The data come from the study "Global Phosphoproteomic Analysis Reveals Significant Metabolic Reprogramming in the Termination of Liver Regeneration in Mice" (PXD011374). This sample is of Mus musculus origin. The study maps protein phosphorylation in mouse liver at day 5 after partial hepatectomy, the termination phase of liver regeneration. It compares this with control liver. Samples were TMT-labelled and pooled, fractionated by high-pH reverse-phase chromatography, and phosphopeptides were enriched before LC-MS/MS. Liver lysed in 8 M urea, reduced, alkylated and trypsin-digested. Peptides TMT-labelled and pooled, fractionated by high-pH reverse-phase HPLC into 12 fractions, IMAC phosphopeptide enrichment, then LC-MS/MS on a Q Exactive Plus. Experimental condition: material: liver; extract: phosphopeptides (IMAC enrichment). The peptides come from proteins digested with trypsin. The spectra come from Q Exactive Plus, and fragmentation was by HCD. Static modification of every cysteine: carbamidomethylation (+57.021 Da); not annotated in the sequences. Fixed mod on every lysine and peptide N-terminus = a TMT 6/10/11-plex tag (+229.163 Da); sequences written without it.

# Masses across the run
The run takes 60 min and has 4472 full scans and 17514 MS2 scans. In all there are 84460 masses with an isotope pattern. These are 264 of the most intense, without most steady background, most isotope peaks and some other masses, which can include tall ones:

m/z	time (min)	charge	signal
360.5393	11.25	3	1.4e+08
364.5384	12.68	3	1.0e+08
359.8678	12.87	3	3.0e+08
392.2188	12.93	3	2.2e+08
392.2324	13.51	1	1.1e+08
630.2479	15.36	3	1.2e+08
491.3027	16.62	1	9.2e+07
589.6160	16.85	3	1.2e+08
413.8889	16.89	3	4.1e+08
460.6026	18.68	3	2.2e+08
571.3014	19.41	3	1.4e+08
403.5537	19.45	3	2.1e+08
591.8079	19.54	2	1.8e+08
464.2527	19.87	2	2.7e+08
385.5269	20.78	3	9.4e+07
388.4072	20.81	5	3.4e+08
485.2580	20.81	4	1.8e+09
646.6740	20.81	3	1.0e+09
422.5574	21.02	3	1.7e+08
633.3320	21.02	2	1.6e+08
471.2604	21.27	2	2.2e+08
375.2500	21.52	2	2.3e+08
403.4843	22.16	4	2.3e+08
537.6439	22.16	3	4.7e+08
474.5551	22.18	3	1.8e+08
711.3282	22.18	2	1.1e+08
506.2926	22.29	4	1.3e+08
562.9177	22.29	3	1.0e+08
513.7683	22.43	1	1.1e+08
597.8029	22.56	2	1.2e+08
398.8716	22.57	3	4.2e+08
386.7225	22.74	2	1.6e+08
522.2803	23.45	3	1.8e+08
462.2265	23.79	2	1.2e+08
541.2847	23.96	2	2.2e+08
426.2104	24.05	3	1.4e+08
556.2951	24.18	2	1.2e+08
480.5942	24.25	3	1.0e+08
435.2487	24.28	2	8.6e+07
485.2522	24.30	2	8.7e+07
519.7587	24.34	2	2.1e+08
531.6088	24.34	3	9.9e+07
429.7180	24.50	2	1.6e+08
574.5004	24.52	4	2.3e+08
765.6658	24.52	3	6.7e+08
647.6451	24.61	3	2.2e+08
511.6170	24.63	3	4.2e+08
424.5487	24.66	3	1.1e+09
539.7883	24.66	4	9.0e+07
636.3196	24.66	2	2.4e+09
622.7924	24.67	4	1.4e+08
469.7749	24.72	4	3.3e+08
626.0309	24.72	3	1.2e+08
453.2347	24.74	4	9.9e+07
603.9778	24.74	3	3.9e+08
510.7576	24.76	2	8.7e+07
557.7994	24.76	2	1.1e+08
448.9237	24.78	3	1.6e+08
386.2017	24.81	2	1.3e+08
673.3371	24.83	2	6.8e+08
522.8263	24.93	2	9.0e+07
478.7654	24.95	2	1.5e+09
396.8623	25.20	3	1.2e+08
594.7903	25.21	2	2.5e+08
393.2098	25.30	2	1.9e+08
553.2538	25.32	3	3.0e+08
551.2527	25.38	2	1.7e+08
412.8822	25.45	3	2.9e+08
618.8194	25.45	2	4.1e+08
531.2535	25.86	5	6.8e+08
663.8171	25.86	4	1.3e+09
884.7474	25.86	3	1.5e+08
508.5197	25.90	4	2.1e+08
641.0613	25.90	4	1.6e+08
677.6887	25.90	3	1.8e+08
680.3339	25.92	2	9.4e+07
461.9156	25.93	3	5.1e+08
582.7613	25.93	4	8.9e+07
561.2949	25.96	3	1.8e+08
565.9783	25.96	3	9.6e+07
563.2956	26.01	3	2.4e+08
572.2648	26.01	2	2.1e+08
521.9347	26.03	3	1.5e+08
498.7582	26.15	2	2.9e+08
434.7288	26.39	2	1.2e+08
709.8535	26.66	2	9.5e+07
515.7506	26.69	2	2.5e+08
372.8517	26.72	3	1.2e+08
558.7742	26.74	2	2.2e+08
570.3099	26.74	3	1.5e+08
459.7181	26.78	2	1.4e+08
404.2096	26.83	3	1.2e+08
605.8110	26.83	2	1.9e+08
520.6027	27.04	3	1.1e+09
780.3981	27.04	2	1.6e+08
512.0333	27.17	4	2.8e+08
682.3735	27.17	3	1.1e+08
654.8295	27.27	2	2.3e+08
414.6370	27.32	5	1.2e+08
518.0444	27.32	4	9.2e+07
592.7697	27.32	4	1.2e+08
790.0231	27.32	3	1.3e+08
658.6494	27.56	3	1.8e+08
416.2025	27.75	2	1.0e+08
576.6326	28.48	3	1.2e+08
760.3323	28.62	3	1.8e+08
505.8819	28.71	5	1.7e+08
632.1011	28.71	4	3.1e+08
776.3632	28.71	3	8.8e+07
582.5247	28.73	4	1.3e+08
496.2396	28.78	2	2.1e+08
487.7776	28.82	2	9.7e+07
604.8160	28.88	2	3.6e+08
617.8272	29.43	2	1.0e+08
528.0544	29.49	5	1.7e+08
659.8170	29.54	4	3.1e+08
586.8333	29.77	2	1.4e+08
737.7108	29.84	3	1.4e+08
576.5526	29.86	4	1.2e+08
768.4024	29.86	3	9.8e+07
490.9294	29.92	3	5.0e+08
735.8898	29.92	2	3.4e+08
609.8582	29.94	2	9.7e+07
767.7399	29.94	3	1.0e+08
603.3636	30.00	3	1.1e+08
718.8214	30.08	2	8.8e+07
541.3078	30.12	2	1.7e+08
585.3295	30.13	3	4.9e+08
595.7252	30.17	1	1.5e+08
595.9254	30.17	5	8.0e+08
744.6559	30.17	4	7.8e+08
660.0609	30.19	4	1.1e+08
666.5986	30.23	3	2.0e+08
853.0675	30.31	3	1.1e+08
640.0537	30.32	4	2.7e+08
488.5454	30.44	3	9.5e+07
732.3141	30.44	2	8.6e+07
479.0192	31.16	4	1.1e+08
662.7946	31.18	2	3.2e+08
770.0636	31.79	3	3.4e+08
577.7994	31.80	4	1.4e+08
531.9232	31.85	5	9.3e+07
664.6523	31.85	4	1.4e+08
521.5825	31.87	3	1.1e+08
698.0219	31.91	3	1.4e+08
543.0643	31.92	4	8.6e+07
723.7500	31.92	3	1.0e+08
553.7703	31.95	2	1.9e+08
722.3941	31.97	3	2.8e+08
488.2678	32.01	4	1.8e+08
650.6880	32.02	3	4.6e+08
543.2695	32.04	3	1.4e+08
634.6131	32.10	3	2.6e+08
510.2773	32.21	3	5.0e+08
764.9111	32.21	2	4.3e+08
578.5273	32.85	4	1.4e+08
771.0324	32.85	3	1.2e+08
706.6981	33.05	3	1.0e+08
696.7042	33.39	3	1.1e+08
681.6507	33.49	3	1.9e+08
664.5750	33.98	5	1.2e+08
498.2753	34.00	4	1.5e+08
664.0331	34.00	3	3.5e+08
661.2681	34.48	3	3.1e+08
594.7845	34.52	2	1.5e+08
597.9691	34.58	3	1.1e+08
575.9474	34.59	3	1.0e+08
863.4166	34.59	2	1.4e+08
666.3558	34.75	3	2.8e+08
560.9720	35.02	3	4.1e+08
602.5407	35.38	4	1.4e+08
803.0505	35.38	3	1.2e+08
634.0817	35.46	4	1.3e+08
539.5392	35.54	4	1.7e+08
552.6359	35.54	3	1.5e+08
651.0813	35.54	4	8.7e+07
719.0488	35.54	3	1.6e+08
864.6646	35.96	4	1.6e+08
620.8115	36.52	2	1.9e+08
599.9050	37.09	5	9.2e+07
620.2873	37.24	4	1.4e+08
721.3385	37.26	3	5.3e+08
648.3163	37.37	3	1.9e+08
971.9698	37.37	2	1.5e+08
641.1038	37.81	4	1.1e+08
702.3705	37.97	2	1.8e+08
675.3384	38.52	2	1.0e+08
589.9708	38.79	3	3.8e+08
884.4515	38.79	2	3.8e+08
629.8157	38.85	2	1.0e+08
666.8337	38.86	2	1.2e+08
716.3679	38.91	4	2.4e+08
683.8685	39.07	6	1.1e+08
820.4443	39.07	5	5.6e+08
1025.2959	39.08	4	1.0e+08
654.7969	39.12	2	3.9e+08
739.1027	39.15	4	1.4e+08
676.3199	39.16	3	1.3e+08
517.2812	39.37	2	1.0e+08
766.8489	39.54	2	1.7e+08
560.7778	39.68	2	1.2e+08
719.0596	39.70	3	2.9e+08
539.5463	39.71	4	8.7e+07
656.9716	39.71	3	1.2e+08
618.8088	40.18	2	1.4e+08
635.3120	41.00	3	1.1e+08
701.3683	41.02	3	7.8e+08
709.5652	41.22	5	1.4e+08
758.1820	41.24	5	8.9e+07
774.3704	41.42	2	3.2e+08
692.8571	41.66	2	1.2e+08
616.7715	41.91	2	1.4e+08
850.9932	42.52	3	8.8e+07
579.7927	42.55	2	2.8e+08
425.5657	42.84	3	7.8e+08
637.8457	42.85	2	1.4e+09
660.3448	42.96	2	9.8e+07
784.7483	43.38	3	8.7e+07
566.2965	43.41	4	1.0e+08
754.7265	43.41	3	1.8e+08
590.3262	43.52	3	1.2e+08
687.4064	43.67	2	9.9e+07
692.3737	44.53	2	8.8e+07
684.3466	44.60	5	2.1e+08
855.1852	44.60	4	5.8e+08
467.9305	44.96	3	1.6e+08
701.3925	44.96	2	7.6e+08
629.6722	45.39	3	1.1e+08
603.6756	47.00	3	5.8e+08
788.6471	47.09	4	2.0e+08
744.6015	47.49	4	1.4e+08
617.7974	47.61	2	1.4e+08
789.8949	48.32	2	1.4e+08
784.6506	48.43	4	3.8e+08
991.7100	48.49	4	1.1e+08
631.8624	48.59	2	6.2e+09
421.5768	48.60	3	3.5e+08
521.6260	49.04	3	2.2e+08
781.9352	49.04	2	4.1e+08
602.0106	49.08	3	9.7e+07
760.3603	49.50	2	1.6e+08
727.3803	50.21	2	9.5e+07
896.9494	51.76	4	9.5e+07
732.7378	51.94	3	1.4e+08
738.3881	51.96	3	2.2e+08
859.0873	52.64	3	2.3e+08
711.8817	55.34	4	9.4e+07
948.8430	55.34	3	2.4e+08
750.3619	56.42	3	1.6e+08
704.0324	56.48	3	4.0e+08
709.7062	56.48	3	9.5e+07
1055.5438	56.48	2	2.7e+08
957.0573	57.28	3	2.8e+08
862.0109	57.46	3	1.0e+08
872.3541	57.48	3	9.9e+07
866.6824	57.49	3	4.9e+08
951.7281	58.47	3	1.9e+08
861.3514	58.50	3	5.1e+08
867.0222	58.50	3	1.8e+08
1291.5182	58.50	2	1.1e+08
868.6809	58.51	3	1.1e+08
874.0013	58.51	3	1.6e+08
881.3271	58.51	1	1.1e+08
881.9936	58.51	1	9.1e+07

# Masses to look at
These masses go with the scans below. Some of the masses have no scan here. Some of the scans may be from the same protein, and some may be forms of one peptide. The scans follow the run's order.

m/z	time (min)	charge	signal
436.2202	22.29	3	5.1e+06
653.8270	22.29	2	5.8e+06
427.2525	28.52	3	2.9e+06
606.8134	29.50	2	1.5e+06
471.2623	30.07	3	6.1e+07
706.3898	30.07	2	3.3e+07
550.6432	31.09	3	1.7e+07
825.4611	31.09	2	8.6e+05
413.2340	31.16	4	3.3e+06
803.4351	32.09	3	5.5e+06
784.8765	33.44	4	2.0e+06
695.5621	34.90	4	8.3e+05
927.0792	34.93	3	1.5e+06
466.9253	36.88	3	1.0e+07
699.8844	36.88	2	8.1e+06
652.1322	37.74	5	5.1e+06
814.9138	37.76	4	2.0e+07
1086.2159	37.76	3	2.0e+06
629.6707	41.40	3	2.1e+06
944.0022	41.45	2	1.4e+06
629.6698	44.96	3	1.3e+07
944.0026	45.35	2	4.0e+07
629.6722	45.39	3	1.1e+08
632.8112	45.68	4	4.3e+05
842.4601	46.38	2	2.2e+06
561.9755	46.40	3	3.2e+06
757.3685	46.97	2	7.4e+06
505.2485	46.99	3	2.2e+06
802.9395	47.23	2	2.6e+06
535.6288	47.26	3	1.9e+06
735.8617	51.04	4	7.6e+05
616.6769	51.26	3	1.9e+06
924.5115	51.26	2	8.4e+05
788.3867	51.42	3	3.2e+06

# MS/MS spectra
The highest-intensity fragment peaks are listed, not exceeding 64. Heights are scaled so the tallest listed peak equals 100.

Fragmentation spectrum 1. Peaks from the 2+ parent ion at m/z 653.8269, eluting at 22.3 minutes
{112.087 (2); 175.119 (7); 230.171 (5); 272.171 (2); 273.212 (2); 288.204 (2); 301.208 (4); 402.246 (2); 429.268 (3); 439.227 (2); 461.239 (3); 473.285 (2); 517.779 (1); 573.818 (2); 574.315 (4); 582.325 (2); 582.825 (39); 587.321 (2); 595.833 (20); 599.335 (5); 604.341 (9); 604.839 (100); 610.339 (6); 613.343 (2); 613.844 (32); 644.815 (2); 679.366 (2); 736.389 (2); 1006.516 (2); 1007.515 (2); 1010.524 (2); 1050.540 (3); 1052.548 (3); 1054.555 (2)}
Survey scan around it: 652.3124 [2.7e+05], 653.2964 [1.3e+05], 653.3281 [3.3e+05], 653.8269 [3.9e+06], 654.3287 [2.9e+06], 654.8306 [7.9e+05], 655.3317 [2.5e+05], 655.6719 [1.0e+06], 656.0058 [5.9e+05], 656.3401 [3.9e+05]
Marked peaks:
175.119,y(1)
288.204,y(2)
402.246,y(3)
473.285,y(4)
610.339,y(5)
301.208,b(1)
429.268,b(2)
679.366,y(6)-98
599.335,b(4)-98
736.389,b(5)-98
461.239,b(7)-98(2+)
517.779,b(8)-98(2+)
273.212,a(1)
604.839,prec-98(2+)
644.815,prec-18(2+)
112.087,imm. R-17
230.171,whole tag
Match: AQTS(+79.97)HANLR
Reliability: 0.85
Alternatives: AQT(+79.97)SHANLR [0.15]

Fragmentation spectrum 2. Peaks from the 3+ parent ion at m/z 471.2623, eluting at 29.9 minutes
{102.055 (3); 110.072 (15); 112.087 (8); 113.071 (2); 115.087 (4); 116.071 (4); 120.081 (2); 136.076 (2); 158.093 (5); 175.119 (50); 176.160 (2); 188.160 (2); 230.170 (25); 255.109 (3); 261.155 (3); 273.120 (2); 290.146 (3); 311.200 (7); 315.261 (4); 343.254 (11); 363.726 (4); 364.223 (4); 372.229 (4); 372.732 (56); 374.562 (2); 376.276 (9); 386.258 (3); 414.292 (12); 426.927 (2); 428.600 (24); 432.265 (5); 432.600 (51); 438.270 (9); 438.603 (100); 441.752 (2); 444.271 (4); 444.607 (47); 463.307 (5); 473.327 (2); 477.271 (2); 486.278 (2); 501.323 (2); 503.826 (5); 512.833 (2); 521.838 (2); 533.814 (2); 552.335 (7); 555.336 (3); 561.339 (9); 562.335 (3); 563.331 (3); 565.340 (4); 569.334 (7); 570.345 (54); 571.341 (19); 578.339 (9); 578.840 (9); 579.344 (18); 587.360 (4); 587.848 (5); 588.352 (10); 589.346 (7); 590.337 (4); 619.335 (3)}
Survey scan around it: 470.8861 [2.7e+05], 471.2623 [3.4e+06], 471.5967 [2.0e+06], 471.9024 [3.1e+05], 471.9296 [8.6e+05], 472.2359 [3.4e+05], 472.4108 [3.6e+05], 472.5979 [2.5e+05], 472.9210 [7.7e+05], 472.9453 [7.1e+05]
Marked peaks:
175.119,y(1)
290.146,y(2)
372.732,y(4)(2+)
343.254,b(1)
414.292,b(2)
501.323,b(3)
619.335,b(7)(2+)
158.093,y(1)-17
273.120,y(2)-17
363.726,y(4)-18(2+)
364.223,y(4)-17(2+)
486.278,y(7)-98(2+)
570.345,b(4)-98
512.833,b(6)-98(2+)
315.261,a(1)
473.327,a(3)
438.603,prec-98(3+)
112.087,imm. R-17
230.170,whole tag
Match: LASS(+79.97)PKDR
Reliability: 0.95

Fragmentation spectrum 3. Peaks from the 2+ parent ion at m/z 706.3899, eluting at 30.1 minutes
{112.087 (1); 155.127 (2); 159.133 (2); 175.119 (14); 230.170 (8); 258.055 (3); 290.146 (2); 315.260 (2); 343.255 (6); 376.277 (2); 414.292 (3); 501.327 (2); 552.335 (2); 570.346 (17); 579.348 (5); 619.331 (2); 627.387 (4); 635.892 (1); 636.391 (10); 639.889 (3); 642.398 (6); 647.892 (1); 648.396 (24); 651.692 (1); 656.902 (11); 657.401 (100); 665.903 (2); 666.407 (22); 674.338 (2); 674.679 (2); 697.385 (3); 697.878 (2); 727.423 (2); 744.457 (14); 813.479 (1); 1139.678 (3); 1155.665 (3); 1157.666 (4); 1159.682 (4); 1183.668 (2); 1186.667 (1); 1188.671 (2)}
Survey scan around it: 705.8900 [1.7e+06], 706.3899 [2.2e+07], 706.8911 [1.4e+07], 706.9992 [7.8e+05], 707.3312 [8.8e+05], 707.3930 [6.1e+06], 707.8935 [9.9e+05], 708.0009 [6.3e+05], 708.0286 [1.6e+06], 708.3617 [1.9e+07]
The same neutral mass as scan 2, in a different charge state and at about the same time. The peaks in common include that scan's b(1), b(2), b(3), b(7)(2+), y(1) and y(2).
Marked peaks:
175.119,y(1)
290.146,y(2)
744.457,y(4)
343.255,b(1)
414.292,b(2)
501.327,b(3)
619.331,b(7)(2+)
813.479,y(5)-98
570.346,b(4)-98
1139.678,b(7)-98
315.260,a(1)
657.401,prec-98(2+)
697.385,prec-18(2+)
697.878,prec-17(2+)
112.087,imm. R-17
230.170,whole tag
Match: LASS(+79.97)PKDR
Reliability: 0.99

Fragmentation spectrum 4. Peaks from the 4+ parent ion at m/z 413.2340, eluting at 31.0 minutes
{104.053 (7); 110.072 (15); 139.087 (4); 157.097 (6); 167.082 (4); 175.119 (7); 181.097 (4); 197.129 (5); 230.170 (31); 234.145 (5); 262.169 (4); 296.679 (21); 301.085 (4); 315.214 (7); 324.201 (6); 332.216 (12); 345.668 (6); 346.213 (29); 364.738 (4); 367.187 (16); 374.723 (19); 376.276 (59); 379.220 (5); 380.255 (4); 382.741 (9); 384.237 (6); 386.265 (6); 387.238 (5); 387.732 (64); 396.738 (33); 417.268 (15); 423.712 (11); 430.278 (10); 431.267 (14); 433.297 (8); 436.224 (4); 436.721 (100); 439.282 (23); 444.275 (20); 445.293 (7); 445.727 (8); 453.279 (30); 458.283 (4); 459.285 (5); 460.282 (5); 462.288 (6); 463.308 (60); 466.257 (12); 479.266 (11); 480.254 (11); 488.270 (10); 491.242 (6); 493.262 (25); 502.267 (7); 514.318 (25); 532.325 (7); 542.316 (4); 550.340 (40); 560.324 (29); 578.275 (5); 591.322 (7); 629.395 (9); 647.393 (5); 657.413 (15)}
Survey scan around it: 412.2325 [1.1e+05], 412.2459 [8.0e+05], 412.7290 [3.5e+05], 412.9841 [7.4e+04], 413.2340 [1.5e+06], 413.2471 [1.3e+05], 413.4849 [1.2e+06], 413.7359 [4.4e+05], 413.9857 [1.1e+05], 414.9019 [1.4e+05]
Marked peaks:
376.276,y(1)
463.308,y(2)
550.340,y(3)
647.393,y(4)
324.201,y(4)(2+)
431.267,y(6)(2+)
262.169,b(2)(2+)
345.668,b(3)(2+)
445.727,b(5)(2+)
502.267,b(6)(2+)
445.293,y(2)-18
532.325,y(3)-18
296.679,b(3)-98(2+)
346.213,b(4)-98(2+)
396.738,b(5)-98(2+)
436.721,b(5)-18(2+)
453.279,b(6)-98(2+)
493.262,b(6)-18(2+)
110.072,imm. H
230.170,whole tag
Match: RHS(+79.97)VTLPSSK
Reliability: 0.99

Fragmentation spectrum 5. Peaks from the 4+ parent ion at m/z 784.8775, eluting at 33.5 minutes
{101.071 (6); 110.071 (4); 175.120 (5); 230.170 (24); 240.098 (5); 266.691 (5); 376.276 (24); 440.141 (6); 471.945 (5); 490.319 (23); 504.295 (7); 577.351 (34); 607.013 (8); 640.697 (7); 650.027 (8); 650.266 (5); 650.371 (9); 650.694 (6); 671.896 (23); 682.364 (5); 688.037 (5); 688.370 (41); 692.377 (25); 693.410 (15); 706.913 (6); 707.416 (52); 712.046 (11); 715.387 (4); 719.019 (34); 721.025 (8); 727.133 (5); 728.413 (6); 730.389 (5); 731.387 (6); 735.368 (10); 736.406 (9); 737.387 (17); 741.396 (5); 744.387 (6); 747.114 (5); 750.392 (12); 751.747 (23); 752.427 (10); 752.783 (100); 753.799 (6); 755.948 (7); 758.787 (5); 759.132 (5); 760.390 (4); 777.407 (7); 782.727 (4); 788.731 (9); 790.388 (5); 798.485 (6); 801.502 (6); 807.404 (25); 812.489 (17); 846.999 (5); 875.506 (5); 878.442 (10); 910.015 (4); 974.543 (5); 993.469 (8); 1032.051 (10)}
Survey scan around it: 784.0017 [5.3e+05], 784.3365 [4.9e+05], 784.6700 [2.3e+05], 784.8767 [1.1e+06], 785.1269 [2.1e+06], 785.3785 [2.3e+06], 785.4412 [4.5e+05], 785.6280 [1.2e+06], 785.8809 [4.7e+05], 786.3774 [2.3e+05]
Marked peaks:
376.276,y(1)
490.319,y(2)
577.351,y(3)
692.377,y(4)
807.404,y(5)
878.442,y(6)
993.469,y(7)
671.896,b(8)(2+)
707.416,b(9)(2+)
471.945,b(9)(3+)
755.948,b(10)(2+)
504.295,b(10)(3+)
812.489,b(11)(2+)
846.999,b(12)-98(2+)
875.506,b(13)-98(2+)
230.170,whole tag
Match: KTARPNSEAPLS(+79.97)GS(+79.97)EDADDSNK
Reliability: 0.99

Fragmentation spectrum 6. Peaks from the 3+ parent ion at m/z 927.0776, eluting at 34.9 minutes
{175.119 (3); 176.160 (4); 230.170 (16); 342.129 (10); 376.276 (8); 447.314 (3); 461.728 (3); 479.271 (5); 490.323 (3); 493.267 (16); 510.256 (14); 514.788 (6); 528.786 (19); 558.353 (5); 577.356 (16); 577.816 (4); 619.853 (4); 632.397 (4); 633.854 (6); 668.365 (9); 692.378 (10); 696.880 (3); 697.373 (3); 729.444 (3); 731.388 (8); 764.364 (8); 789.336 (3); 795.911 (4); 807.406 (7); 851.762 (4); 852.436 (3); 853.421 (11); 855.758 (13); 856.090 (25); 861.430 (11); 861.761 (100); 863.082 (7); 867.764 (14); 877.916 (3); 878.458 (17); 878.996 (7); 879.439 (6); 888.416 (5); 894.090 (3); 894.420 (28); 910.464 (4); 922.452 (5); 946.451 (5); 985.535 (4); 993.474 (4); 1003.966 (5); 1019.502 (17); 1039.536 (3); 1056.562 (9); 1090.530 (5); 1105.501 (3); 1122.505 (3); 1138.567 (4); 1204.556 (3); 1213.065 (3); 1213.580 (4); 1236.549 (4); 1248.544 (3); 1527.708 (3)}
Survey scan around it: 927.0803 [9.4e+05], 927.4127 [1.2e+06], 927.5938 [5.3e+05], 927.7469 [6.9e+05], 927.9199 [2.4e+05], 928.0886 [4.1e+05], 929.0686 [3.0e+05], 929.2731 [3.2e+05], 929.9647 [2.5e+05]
Compared with scan 5, this peptide measures about 357.27 Da lighter. Recurring here: that scan's y(1), y(2), y(3), y(4), y(5), y(6) and y(7). Moved by the same mass, divided by the ion's charge: scan 5's b(8)(2+) to 493.267 (b(7)(2+) here), b(9)(2+) to 528.786 (b(8)(2+) here), b(11)(2+) to 633.854 (b(10)(2+) here).
Marked peaks:
376.276,y(1)
490.323,y(2)
577.356,y(3)
692.378,y(4)
807.406,y(5)
878.458,y(6)
993.474,y(7)
1122.505,y(8)
558.353,b(3)
985.535,b(7)
493.267,b(7)(2+)
1056.562,b(8)
528.786,b(8)(2+)
633.854,b(10)(2+)
861.430,y(6)-17
1105.501,y(8)-17
1248.544,y(10)-98
1039.536,b(8)-17
668.365,b(11)-98(2+)
696.880,b(12)-98(2+)
894.420,prec-98(3+)
230.170,whole tag
Match: TARPNSEAPLS(+79.97)GS(+79.97)EDADDSNK
Reliability: 0.99

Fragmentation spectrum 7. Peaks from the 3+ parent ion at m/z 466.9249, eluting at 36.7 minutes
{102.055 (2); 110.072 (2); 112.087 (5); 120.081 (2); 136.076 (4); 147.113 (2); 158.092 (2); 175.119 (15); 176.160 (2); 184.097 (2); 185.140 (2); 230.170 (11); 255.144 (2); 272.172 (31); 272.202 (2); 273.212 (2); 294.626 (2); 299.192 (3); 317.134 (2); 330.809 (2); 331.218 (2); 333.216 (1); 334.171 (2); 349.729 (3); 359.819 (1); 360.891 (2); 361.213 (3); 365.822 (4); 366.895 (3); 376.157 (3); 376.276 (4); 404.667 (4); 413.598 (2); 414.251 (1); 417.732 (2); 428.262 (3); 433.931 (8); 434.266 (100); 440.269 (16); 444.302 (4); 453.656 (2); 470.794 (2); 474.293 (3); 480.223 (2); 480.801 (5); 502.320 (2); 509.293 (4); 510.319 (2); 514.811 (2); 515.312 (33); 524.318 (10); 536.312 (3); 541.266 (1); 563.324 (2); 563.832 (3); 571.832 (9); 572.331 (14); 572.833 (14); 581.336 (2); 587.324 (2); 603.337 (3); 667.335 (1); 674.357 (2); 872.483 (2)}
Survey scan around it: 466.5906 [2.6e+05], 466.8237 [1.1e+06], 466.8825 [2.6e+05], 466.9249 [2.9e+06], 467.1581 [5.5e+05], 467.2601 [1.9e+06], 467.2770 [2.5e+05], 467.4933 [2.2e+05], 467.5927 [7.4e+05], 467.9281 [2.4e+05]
Marked peaks:
175.119,y(1)
272.172,y(2)
361.213,b(1)
474.293,b(2)
603.337,b(3)
480.801,b(4)(2+)
158.092,y(1)-17
255.144,y(2)-17
349.729,y(4)-98(2+)
414.251,y(5)-98(2+)
470.794,y(6)-98(2+)
515.312,b(5)-98(2+)
333.216,a(1)
434.266,prec-98(3+)
102.055,imm. E
112.087,imm. R-17
230.170,whole tag
Match: MLEKS(+79.97)PR
Reliability: 0.99

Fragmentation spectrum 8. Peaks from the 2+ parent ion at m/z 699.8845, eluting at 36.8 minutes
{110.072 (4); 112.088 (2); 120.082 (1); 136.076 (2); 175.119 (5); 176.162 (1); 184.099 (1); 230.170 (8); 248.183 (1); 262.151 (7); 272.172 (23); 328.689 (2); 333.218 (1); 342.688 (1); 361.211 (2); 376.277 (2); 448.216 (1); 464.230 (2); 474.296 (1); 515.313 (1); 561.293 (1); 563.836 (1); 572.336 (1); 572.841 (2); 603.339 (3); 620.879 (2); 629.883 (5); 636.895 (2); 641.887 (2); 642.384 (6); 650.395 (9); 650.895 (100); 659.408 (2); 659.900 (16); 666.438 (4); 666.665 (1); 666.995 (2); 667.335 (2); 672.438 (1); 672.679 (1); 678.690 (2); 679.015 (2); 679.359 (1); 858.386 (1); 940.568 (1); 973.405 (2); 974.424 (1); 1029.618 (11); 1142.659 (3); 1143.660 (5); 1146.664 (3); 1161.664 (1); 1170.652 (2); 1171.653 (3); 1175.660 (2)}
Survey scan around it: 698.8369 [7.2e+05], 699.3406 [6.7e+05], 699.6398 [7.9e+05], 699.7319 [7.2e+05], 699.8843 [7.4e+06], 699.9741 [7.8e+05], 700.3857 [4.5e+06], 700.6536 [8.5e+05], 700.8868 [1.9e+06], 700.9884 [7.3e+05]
Same neutral mass as scan 7, at another charge and at about the same time. The peaks in common include that scan's b(1), b(2), b(3), y(1) and y(2).
Marked peaks:
175.119,y(1)
272.172,y(2)
361.211,b(1)
474.296,b(2)
603.339,b(3)
1029.618,b(5)-98
515.313,b(5)-98(2+)
563.836,b(6)-98(2+)
333.218,a(1)
650.895,prec-98(2+)
112.088,imm. R-17
230.170,whole tag
Match: MLEKS(+79.97)PR
Reliability: 0.98

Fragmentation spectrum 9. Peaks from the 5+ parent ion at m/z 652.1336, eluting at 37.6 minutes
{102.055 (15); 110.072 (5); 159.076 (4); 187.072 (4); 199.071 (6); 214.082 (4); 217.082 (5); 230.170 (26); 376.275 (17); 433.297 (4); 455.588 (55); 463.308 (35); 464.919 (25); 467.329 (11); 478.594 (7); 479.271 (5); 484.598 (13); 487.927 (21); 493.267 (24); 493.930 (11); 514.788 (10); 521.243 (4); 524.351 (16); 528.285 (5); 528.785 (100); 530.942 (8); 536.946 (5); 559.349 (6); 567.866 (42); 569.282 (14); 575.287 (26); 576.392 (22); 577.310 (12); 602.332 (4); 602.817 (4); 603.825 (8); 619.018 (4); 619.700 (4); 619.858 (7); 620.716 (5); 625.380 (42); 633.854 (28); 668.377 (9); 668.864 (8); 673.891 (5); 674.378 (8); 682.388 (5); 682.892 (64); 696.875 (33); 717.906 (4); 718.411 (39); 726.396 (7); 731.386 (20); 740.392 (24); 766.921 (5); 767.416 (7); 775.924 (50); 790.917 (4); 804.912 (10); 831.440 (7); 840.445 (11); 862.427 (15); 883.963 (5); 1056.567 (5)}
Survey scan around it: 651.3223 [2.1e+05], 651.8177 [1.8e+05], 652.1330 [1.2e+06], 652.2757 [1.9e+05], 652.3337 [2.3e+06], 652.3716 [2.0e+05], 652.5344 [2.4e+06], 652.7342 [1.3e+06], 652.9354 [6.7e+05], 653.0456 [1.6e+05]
Against scan 6, the neutral mass is about 477.42 Da heavier. Recurring here: that scan's b(7)(2+), b(8), b(8)(2+), b(10)(2+) and y(1).
Marked peaks:
376.275,y(1)
463.308,y(2)
576.392,y(3)
467.329,y(4)(2+)
524.351,y(5)(2+)
567.866,y(6)(2+)
625.380,y(7)(2+)
682.892,y(8)(2+)
718.411,y(9)(2+)
775.924,y(10)(2+)
840.445,y(11)(2+)
883.963,y(12)(2+)
493.267,b(7)(2+)
1056.567,b(8)
528.785,b(8)(2+)
577.310,b(9)(2+)
633.854,b(10)(2+)
559.349,y(6)-17(2+)
673.891,y(8)-18(2+)
674.378,y(8)-17(2+)
766.921,y(10)-18(2+)
767.416,y(10)-17(2+)
831.440,y(11)-18(2+)
696.875,b(12)-98(2+)
740.392,b(13)-98(2+)
804.912,b(14)-98(2+)
862.427,b(15)-98(2+)
159.076,int(DA-28)
187.072,int(DA)
199.071,int(SE-18)
217.082,int(SE)
102.055,imm. E
230.170,whole tag
Match: TARPNSEAPLS(+79.97)GSEDADDSNKLSK
Reliability: 0.90
Alternatives: TARPNSEAPLSGS(+79.97)EDADDSNKLSK [0.10]

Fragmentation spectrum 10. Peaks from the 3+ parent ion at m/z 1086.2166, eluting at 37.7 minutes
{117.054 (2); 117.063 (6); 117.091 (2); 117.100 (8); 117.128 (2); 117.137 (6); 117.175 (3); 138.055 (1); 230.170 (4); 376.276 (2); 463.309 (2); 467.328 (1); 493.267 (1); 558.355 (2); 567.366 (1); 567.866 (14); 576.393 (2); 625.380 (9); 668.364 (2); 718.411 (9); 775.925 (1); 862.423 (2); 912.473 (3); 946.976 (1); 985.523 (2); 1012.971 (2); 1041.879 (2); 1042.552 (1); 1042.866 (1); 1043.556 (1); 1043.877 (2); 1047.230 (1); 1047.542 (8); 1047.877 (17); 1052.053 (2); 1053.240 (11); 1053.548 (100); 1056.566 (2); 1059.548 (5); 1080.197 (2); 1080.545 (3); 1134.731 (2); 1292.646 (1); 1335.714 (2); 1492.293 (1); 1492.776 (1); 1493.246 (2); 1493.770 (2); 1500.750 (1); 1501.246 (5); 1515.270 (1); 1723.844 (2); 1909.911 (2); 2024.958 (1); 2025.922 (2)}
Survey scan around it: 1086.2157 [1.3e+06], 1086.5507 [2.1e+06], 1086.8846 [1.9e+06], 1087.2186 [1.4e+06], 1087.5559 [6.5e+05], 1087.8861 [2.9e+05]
The same neutral mass as scan 9, at another charge and at about the same time. Recurring here: scan 9's y(1), y(2), y(3), y(4)(2+), y(6)(2+), y(7)(2+), y(9)(2+) and y(10)(2+).
Marked peaks:
376.276,y(1)
463.309,y(2)
576.393,y(3)
467.328,y(4)(2+)
1134.731,y(6)
567.866,y(6)(2+)
625.380,y(7)(2+)
718.411,y(9)(2+)
775.925,y(10)(2+)
912.473,y(13)(2+)
558.355,b(3)
985.523,b(7)
493.267,b(7)(2+)
1056.566,b(8)
946.976,y(14)-98(2+)
1052.053,y(16)-98(2+)
1335.714,b(11)-98
668.364,b(11)-98(2+)
1723.844,b(15)-98
862.423,b(15)-98(2+)
1909.911,b(17)-98
1012.971,b(18)-98(2+)
1053.548,prec-98(3+)
1080.545,prec-17(3+)
230.170,whole tag
Match: TARPNSEAPLS(+79.97)GSEDADDSNKLSK
Reliability: 0.98

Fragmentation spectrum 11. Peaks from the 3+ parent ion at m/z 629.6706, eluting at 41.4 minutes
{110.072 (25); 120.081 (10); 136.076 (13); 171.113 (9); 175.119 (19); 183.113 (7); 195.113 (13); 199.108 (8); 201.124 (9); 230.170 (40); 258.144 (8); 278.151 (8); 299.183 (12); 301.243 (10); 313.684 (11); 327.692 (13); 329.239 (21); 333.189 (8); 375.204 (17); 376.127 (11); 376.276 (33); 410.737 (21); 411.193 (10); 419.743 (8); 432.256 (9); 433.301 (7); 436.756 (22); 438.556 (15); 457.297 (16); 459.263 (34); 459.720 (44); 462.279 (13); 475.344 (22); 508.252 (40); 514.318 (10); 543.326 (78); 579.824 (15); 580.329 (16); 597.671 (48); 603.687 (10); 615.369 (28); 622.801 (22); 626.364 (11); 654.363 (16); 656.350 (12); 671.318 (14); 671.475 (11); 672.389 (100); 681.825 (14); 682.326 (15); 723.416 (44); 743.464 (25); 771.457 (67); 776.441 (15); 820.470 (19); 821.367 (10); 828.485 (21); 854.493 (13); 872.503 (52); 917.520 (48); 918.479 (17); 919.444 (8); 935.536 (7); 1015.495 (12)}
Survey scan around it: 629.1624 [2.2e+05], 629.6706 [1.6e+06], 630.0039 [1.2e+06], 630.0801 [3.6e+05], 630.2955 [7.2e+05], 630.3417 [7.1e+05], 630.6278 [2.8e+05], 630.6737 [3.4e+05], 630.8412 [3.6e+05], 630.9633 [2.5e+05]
Marked peaks:
175.119,y(1)
333.189,y(3)
543.326,y(5)
1015.495,y(9)
508.252,y(9)(2+)
329.239,b(1)
457.297,b(2)
514.318,b(3)
615.369,b(4)
672.389,b(5)
771.457,b(6)
872.503,b(7)
626.364,y(6)-98
313.684,y(6)-98(2+)
723.416,y(7)-98
820.470,y(8)-98
410.737,y(8)-98(2+)
917.520,y(9)-98
459.263,y(9)-98(2+)
854.493,b(7)-18
301.243,a(1)
743.464,a(6)
171.113,int(LG)
183.113,int(VT-18)
195.113,int(PP)
199.108,int(TP)
201.124,int(VT)
258.144,int(TGV)
376.127,int(PPT(+79.97))
230.170,whole tag
Match: VQGTGVTPPPT(+79.97)PLGTR
Reliability: 0.99

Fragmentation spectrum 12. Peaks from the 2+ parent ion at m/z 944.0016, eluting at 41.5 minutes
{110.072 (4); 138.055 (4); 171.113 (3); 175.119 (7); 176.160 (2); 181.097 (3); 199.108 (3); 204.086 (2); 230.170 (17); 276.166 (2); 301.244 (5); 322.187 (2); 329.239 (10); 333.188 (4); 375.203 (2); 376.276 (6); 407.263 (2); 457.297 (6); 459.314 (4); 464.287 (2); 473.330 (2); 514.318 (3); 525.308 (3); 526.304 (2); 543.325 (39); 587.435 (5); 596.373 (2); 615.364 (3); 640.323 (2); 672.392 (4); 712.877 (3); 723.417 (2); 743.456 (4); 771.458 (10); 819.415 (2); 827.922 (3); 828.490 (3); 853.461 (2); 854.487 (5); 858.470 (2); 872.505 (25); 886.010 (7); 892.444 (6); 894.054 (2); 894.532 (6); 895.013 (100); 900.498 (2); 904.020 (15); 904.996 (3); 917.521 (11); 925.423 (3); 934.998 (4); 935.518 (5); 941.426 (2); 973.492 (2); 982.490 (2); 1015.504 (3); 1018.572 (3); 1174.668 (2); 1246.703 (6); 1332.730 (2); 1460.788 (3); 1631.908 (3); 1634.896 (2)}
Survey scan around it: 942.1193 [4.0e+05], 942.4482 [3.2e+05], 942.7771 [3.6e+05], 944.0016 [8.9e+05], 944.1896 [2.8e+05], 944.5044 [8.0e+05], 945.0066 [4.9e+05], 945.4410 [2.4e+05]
The same neutral mass as scan 11, at another charge and at about the same time. Shared peaks include that scan's b(4), b(5), b(6), b(7), y(1), y(3), y(5) and y(9).
Marked peaks:
175.119,y(1)
276.166,y(2)
333.188,y(3)
543.325,y(5)
1015.504,y(9)
329.239,b(1)
457.297,b(2)
514.318,b(3)
615.364,b(4)
672.392,b(5)
771.458,b(6)
872.505,b(7)
526.304,y(5)-17
723.417,y(7)-98
917.521,y(9)-98
1018.572,y(10)-98
1174.668,y(12)-98
1332.730,y(14)-98
1460.788,y(15)-98
854.487,b(7)-18
1246.703,b(11)-98
301.244,a(1)
895.013,prec-98(2+)
934.998,prec-18(2+)
171.113,int(LG)
181.097,int(TP-18)
199.108,int(TP)
230.170,whole tag
Match: VQGTGVTPPPT(+79.97)PLGTR
Reliability: 0.99

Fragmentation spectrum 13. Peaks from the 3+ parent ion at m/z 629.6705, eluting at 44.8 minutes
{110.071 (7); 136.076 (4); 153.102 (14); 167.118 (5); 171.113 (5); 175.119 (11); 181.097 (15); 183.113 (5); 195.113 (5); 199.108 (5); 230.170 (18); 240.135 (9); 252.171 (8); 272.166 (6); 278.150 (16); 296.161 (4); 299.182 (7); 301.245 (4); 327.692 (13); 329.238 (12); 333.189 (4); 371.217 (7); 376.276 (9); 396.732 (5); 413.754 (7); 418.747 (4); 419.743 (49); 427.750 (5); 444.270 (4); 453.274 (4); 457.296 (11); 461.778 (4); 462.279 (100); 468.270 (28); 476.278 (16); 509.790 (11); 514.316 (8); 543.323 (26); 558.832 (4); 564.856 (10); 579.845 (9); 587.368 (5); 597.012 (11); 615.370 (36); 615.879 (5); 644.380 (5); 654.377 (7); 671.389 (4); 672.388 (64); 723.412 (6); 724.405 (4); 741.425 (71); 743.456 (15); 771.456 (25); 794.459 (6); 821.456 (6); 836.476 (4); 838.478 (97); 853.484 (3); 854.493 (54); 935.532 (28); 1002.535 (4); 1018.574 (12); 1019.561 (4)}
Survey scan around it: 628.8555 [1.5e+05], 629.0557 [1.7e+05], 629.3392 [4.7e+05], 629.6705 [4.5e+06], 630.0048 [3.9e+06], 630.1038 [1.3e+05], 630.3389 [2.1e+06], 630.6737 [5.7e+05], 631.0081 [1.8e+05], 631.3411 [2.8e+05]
Same precursor as scan 11, but 3 min later. A modification may sit on another residue here, which would move the fragments between the two sites. Recurring here: that scan's b(2), b(3), b(4), b(5), b(6), y(1), y(3) and y(5).
Marked peaks:
175.119,y(1)
333.189,y(3)
543.323,y(5)
272.166,y(5)(2+)
741.425,y(7)
371.217,y(7)(2+)
838.478,y(8)
419.743,y(8)(2+)
935.532,y(9)
468.270,y(9)(2+)
329.238,b(1)
457.296,b(2)
514.316,b(3)
615.370,b(4)
672.388,b(5)
771.456,b(6)
723.412,y(7)-18
724.405,y(7)-17
821.456,y(8)-17
1018.574,y(10)-98
509.790,y(10)-98(2+)
654.377,b(5)-18
854.493,b(7)-98
301.245,a(1)
587.368,a(4)
597.012,prec-98(3+)
167.118,int(PP-28)
171.113,int(LG)
181.097,int(PT-18)
195.113,int(PP)
199.108,int(PT)
278.150,int(PPT-18)
296.161,int(PPT)
230.170,whole tag
Match: VQGTGVT(+79.97)PPPTPLGTR
Reliability: 0.99

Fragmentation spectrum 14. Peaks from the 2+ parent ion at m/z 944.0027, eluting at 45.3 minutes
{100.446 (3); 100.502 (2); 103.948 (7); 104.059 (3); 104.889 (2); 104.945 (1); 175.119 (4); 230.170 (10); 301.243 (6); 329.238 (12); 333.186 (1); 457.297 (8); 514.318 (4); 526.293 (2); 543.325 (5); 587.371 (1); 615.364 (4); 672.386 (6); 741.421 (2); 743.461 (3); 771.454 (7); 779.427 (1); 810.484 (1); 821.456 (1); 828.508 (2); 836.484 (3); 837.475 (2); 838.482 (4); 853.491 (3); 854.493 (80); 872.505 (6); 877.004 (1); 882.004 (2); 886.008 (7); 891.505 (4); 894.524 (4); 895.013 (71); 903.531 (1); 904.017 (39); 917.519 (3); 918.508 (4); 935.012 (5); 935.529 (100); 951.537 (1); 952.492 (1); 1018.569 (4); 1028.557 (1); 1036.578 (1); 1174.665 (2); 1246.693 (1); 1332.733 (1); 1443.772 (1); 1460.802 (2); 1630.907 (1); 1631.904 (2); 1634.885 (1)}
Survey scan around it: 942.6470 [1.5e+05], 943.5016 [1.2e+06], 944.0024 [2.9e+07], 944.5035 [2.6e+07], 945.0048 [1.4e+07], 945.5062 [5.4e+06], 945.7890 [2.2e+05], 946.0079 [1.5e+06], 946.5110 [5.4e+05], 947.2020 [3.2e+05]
Same neutral mass as scan 11, at another charge, but 4 min later. A modification may sit on another residue here, which would move the fragments between the two sites. Recurring here: scan 11's b(2), b(3), b(4), b(5), b(6), y(1), y(3) and y(5).
Marked peaks:
175.119,y(1)
333.186,y(3)
543.325,y(5)
741.421,y(7)
838.482,y(8)
935.529,y(9)
329.238,b(1)
457.297,b(2)
514.318,b(3)
615.364,b(4)
672.386,b(5)
771.454,b(6)
526.293,y(5)-17
821.456,y(8)-17
917.519,y(9)-18
918.508,y(9)-17
1018.569,y(10)-98
1174.665,y(12)-98
1332.733,y(14)-98
854.493,b(7)-98
951.537,b(8)-98
1246.693,b(11)-98
301.243,a(1)
587.371,a(4)
743.461,a(6)
895.013,prec-98(2+)
230.170,whole tag
Match: VQGTGVT(+79.97)PPPTPLGTR
Reliability: 0.99

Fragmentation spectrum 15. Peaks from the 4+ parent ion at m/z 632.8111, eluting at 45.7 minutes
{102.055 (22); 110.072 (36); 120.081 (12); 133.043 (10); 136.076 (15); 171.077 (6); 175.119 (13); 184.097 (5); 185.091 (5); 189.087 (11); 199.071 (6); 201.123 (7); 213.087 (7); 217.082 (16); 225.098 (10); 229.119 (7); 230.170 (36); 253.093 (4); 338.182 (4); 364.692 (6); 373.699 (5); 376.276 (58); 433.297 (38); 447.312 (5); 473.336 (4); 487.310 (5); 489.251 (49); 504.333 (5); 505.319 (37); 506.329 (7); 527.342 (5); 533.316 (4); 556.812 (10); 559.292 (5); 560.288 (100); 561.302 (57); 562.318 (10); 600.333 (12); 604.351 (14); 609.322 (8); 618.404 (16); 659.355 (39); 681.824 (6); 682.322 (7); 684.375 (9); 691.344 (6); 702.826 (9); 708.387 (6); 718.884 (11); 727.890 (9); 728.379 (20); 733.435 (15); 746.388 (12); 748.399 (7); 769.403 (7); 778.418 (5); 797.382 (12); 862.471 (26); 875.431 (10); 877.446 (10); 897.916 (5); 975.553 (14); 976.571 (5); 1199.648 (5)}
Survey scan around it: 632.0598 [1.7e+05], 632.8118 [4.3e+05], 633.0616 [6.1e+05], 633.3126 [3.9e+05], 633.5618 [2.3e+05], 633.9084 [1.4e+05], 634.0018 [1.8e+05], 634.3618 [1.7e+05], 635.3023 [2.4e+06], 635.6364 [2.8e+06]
Marked peaks:
376.276,y(1)
505.319,y(2)
618.404,y(3)
733.435,y(4)
862.471,y(5)
975.553,y(6)
556.812,y(7)(2+)
1199.648,y(8)
600.333,y(8)(2+)
489.251,b(3)
560.288,b(4)
659.355,b(5)
746.388,b(6)
875.431,b(7)
487.310,y(2)-18
684.375,y(10)-98(2+)
727.890,y(11)-98(2+)
778.418,y(12)-98(2+)
728.379,b(6)-18
171.077,int(TS-18)
189.087,int(TS)
199.071,int(SE-18)
201.123,int(DL-28)
217.082,int(SE)
225.098,int(SH)
229.119,int(DL)
338.182,int(SHI)
102.055,imm. E
110.072,imm. H
230.170,whole tag
Match: GSDAVSETSS(+79.97)VSHIEDLEK
Reliability: 0.70
Alternatives: GSDAVSETS(+79.97)SVSHIEDLEK [0.20]

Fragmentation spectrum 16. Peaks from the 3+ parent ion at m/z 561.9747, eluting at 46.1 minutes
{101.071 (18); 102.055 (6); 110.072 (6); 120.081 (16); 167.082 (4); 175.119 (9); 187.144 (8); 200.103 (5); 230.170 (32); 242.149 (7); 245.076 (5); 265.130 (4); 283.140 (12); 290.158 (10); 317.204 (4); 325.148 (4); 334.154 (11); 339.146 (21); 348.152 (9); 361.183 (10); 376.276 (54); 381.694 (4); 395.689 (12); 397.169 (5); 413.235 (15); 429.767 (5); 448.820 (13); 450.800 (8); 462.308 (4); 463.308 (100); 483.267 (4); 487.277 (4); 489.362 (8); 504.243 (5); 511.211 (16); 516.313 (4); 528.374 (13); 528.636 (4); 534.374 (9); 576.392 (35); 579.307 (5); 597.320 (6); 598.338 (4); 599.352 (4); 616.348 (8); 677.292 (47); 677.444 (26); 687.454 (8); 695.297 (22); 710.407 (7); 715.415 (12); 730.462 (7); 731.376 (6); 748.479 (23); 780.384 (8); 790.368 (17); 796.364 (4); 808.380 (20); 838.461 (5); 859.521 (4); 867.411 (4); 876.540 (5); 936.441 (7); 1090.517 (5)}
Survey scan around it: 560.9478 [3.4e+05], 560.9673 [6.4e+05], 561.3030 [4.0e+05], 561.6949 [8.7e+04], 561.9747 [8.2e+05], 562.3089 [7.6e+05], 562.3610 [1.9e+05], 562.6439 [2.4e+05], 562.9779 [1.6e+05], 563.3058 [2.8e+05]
Marked peaks:
376.276,y(1)
463.308,y(2)
576.392,y(3)
677.444,y(4)
748.479,y(5)
876.540,y(6)
397.169,b(1)
511.211,b(2)
695.297,b(4)
808.380,b(5)
936.441,b(6)
730.462,y(5)-18
429.767,y(6)-18(2+)
413.235,b(2)-98
597.320,b(4)-98
677.292,b(4)-18
710.407,b(5)-98
790.368,b(5)-18
838.461,b(6)-98
1090.517,b(8)-18
780.384,a(5)
200.103,int(QA)
242.149,int(IQ)
101.071,imm. Q
230.170,whole tag
Match: S(+79.97)NPSIQATLSK
Reliability: 0.99

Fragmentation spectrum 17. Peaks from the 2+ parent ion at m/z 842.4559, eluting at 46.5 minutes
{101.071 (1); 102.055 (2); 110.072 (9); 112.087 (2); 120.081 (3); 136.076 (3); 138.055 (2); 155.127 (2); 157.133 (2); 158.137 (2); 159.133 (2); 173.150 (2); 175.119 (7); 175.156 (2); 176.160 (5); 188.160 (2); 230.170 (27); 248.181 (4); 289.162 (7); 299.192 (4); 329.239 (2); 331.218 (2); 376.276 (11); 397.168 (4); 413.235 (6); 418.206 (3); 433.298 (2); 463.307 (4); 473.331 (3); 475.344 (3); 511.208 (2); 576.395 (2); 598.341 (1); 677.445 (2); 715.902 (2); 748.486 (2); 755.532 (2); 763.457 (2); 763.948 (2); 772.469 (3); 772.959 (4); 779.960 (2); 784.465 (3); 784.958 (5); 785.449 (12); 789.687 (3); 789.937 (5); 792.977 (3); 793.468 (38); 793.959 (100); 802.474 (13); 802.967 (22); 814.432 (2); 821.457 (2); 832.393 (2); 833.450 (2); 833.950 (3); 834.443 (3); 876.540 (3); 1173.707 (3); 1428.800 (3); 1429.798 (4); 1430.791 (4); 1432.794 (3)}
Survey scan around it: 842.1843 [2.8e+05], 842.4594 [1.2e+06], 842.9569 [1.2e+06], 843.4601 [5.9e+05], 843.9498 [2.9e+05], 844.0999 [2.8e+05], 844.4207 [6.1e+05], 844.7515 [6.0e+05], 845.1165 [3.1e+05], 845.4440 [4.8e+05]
Same neutral mass as scan 16, at another charge and at about the same time. The peaks in common include that scan's b(1), b(2), y(1), y(2), y(3), y(4), y(5) and y(6).
Marked peaks:
376.276,y(1)
463.307,y(2)
576.395,y(3)
677.445,y(4)
748.486,y(5)
876.540,y(6)
1173.707,y(9)
397.168,b(1)
511.208,b(2)
413.235,b(2)-98
793.468,prec-98(2+)
833.450,prec-18(2+)
833.950,prec-17(2+)
101.071,imm. Q
230.170,whole tag
Match: S(+79.97)NPSIQATLSK
Reliability: 0.99

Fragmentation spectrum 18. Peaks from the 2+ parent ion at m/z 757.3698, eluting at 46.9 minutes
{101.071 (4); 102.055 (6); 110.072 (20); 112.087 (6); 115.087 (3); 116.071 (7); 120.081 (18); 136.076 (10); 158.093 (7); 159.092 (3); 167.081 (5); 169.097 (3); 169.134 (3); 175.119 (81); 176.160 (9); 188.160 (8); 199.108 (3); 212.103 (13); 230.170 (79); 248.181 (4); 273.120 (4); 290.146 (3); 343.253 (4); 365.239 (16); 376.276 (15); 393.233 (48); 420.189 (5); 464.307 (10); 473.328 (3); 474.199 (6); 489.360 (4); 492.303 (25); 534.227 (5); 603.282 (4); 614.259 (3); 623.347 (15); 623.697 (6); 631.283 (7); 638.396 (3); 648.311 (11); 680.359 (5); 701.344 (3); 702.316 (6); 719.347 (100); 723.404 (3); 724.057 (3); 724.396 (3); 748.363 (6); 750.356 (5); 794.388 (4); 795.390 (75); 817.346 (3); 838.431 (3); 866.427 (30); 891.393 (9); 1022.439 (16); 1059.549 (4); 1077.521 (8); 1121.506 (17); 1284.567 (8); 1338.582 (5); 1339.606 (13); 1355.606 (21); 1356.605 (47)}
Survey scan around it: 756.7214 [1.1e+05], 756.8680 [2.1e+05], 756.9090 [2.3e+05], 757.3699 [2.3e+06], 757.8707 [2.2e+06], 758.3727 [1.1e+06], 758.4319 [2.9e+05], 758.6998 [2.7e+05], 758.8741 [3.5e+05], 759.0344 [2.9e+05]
Marked peaks:
175.119,y(1)
290.146,y(2)
648.311,y(5)
719.347,y(6)
891.393,y(8)
1022.439,y(9)
1121.506,y(10)
393.233,b(1)
492.303,b(2)
623.347,b(3)
680.359,b(4)
795.390,b(5)
866.427,b(6)
1077.521,b(8)
1339.606,b(10)
158.093,y(1)-17
273.120,y(2)-17
420.189,y(3)-17
534.227,y(4)-17
631.283,y(5)-17
701.344,y(6)-18
702.316,y(6)-17
817.346,y(7)-17
365.239,a(1)
464.307,a(2)
838.431,a(6)
748.363,prec-18(2+)
169.097,int(AP)
212.103,int(PN)
474.199,int(PNFD)
112.087,imm. R-17
120.081,imm. F
136.076,imm. Y
230.170,whole tag
Match: YVMGDAPNFDR
Reliability: 0.99

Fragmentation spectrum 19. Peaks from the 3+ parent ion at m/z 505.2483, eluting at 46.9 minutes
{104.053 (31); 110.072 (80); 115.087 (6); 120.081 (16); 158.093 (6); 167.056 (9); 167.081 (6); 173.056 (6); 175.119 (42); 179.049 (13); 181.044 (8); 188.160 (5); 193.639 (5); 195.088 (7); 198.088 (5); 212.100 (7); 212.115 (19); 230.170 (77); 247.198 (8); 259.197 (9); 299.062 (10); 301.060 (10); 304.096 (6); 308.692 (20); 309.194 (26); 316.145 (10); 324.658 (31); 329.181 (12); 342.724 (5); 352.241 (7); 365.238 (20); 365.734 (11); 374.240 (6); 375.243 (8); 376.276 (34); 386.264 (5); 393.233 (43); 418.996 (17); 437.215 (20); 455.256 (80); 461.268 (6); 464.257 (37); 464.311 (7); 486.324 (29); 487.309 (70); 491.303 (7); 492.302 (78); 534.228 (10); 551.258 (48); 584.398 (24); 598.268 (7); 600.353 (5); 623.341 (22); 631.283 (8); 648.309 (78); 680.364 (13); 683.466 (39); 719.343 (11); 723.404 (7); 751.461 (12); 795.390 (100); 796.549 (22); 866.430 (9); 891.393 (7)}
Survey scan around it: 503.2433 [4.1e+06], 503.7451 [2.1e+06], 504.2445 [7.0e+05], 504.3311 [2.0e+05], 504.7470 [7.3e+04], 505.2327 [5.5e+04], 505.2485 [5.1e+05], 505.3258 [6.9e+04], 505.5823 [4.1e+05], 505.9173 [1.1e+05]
The same neutral mass as scan 18, at another charge and at about the same time. Shared peaks include that scan's b(3), b(4), b(5), b(6), y(1), y(5), y(6) and y(8).
Marked peaks:
175.119,y(1)
437.215,y(3)
551.258,y(4)
648.309,y(5)
324.658,y(5)(2+)
719.343,y(6)
891.393,y(8)
393.233,b(1)
492.302,b(2)
623.341,b(3)
680.364,b(4)
795.390,b(5)
866.430,b(6)
158.093,y(1)-17
534.228,y(4)-17
631.283,y(5)-17
316.145,y(5)-17(2+)
365.238,a(1)
464.311,a(2)
173.056,int(GD)
304.096,int(MGD)
104.053,imm. M
120.081,imm. F
230.170,whole tag
Match: YVMGDAPNFDR
Reliability: 0.99

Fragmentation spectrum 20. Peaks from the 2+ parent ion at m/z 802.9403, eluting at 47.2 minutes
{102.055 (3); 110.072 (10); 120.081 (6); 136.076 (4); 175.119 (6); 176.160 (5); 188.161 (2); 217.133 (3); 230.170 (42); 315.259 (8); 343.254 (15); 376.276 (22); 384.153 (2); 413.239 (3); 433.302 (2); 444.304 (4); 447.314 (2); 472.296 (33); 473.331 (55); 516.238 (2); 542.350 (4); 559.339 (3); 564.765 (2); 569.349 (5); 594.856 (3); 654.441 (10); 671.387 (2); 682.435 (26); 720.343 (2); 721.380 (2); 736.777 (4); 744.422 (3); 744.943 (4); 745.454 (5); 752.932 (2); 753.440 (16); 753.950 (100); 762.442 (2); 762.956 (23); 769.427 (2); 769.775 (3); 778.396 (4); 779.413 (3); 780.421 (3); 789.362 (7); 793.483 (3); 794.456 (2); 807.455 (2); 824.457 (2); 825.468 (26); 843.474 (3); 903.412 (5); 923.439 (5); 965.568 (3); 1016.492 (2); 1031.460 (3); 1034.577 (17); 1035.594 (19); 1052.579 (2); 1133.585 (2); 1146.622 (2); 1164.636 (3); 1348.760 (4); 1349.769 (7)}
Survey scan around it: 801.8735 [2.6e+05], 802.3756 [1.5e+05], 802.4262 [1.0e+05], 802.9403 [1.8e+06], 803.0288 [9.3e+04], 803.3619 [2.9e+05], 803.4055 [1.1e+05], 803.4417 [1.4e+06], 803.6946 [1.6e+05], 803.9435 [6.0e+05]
Marked peaks:
376.276,y(1)
473.331,y(2)
923.439,y(6)
1133.585,y(8)
343.254,b(1)
472.296,b(2)
569.349,b(3)
682.435,b(4)
542.350,y(3)-98
671.387,y(4)-98
825.468,y(6)-98
413.239,y(6)-98(2+)
1035.594,y(8)-98
1164.636,y(9)-98
1034.577,b(8)-98
315.259,a(1)
444.304,a(2)
654.441,a(4)
753.950,prec-98(2+)
102.055,imm. E
230.170,whole tag
Match: IEPIPGES(+79.97)PK
Reliability: 0.99

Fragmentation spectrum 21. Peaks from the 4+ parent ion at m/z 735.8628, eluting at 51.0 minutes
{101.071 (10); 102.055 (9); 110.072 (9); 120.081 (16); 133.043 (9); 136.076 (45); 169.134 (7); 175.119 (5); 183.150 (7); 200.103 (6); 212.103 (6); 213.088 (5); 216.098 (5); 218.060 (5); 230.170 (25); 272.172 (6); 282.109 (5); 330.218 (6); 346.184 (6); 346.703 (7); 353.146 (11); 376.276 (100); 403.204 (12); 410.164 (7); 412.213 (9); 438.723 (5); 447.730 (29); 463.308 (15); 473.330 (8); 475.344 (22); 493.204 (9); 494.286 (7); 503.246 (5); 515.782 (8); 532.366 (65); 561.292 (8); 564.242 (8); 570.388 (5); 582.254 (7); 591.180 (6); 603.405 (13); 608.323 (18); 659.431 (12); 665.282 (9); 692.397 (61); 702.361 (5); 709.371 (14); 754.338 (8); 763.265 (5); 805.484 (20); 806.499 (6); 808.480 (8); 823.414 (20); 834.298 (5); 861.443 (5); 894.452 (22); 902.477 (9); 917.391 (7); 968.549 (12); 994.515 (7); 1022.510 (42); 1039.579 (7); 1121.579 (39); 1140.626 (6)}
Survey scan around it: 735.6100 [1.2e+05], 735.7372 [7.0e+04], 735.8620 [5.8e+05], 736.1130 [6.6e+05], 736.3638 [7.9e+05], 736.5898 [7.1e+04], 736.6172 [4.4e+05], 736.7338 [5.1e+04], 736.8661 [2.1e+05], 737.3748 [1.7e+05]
Marked peaks:
376.276,y(1)
475.344,y(2)
532.366,y(3)
692.397,y(4)
346.703,y(4)(2+)
805.484,y(5)
968.549,y(6)
1039.579,y(7)
1140.626,y(8)
494.286,b(2)
608.323,b(3)
709.371,b(4)
823.414,b(5)
894.452,b(6)
1022.510,b(7)
1121.579,b(8)
861.443,y(15)-98(2+)
994.515,a(7)
200.103,int(AQ)
213.088,int(PD)
216.098,int(NT)
218.060,int(CG)
493.204,int(YNTN)
101.071,imm. Q
133.043,imm. C(cam)
136.076,imm. Y
230.170,whole tag
Match: TYNTNAQVPDS(+79.97)AGTATAYLCGVK
Reliability: 0.70
Alternatives: TYNTNAQVPDSAGT(+79.97)ATAYLCGVK [0.25]

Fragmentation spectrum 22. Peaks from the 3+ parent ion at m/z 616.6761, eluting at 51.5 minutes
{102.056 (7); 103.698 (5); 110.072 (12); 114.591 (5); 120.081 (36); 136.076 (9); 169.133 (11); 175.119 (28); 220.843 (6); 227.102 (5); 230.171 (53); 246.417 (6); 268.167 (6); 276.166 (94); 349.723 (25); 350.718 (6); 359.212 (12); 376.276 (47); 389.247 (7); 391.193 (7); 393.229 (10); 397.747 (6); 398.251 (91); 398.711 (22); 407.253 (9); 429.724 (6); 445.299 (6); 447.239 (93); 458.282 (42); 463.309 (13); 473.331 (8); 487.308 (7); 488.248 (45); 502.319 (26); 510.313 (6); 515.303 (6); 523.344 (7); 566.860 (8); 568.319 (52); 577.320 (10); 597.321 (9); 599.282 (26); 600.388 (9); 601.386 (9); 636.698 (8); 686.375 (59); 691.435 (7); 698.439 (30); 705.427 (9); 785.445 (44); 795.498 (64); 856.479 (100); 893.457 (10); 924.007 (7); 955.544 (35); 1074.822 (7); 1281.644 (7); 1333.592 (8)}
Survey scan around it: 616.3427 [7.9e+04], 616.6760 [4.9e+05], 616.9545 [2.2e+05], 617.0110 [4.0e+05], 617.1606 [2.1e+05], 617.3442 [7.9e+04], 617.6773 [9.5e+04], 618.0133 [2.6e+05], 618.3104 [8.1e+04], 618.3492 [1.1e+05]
Marked peaks:
376.276,y(1)
398.711,y(5)(2+)
893.457,y(6)
447.239,y(6)(2+)
359.212,b(1)
458.282,b(2)
686.375,b(4)
785.445,b(5)
856.479,b(6)
955.544,b(7)
445.299,y(2)-98
502.319,y(3)-98
601.386,y(4)-98
698.439,y(5)-98
349.723,y(5)-98(2+)
795.498,y(6)-98
398.251,y(6)-98(2+)
268.167,int(AVP)
102.056,imm. E
230.171,whole tag
Match: EVPMVAVPPVGS(+79.97)K
Reliability: 0.99

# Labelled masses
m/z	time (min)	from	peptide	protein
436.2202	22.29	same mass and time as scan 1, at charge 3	AQTS(+79.97)HANLR (site uncertain)	Rrbp1
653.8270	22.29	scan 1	AQTS(+79.97)HANLR (site uncertain)	Rrbp1
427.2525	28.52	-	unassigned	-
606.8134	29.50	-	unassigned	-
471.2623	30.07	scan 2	LASS(+79.97)PKDR	Rrbp1
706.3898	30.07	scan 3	LASS(+79.97)PKDR	Rrbp1
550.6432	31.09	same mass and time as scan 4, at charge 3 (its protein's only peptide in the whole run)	RHS(+79.97)VTLPSSK	Zfp36l1 (rests on one peptide)
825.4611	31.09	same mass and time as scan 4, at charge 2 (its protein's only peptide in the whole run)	RHS(+79.97)VTLPSSK	Zfp36l1 (rests on one peptide)
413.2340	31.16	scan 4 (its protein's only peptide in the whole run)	RHS(+79.97)VTLPSSK	Zfp36l1 (rests on one peptide)
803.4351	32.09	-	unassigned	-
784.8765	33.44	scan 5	KTARPNSEAPLS(+79.97)GS(+79.97)EDADDSNK	Eif5b
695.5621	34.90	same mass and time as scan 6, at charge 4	TARPNSEAPLS(+79.97)GS(+79.97)EDADDSNK	Eif5b
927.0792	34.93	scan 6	TARPNSEAPLS(+79.97)GS(+79.97)EDADDSNK	Eif5b
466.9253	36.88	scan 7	MLEKS(+79.97)PR	Pdxdc1
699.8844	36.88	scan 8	MLEKS(+79.97)PR	Pdxdc1
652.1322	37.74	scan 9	TARPNSEAPLS(+79.97)GSEDADDSNKLSK (site uncertain)	Eif5b
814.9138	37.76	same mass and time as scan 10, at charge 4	TARPNSEAPLS(+79.97)GSEDADDSNKLSK	Eif5b
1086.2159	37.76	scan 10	TARPNSEAPLS(+79.97)GSEDADDSNKLSK	Eif5b
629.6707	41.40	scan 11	VQGTGVTPPPT(+79.97)PLGTR	Pdxdc1
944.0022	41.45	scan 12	VQGTGVTPPPT(+79.97)PLGTR	Pdxdc1
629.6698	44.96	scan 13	VQGTGVT(+79.97)PPPTPLGTR	Pdxdc1
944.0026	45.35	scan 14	VQGTGVT(+79.97)PPPTPLGTR	Pdxdc1
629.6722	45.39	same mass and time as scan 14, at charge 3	VQGTGVT(+79.97)PPPTPLGTR	Pdxdc1
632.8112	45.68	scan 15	GSDAVSETSS(+79.97)VSHIEDLEK (site uncertain)	Pdxdc1
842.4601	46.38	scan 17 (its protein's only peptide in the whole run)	S(+79.97)NPSIQATLSK	Crtc3 (rests on one peptide)
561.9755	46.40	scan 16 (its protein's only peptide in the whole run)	S(+79.97)NPSIQATLSK	Crtc3 (rests on one peptide)
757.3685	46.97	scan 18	YVMGDAPNFDR	Gstm3
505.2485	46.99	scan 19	YVMGDAPNFDR	Gstm3
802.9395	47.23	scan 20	IEPIPGES(+79.97)PK	Eif5b
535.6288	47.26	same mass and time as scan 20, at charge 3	IEPIPGES(+79.97)PK	Eif5b
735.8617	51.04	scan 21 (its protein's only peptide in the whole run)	TYNTNAQVPDS(+79.97)AGTATAYLCGVK (site uncertain)	Alpl (rests on one peptide)
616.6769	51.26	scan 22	EVPMVAVPPVGS(+79.97)K	Rrbp1
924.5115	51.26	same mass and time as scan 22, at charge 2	EVPMVAVPPVGS(+79.97)K	Rrbp1
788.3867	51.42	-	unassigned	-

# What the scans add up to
- Scans 1, 2, 3 and 22: 3 peptides of Ribosome-binding protein 1 (Rrbp1, Q99PL5). These scans cover residues 132-139, 176-188 and 1097-1105 of its 1605 residues.
- Scans 5, 6, 9, 10 and 20: 4 peptides of Eukaryotic translation initiation factor 5B (Eif5b, Q05D44). These scans cover residues 126-150 and 1157-1166 of its 1216 residues.
- Scans 7, 8, 11, 12, 13, 14 and 15: 3 peptides of Pyridoxal-dependent decarboxylase domain-containing protein 1 (Pdxdc1, Q99K01). These scans cover residues 26-32, 681-696 and 713-731 of its 787 residues.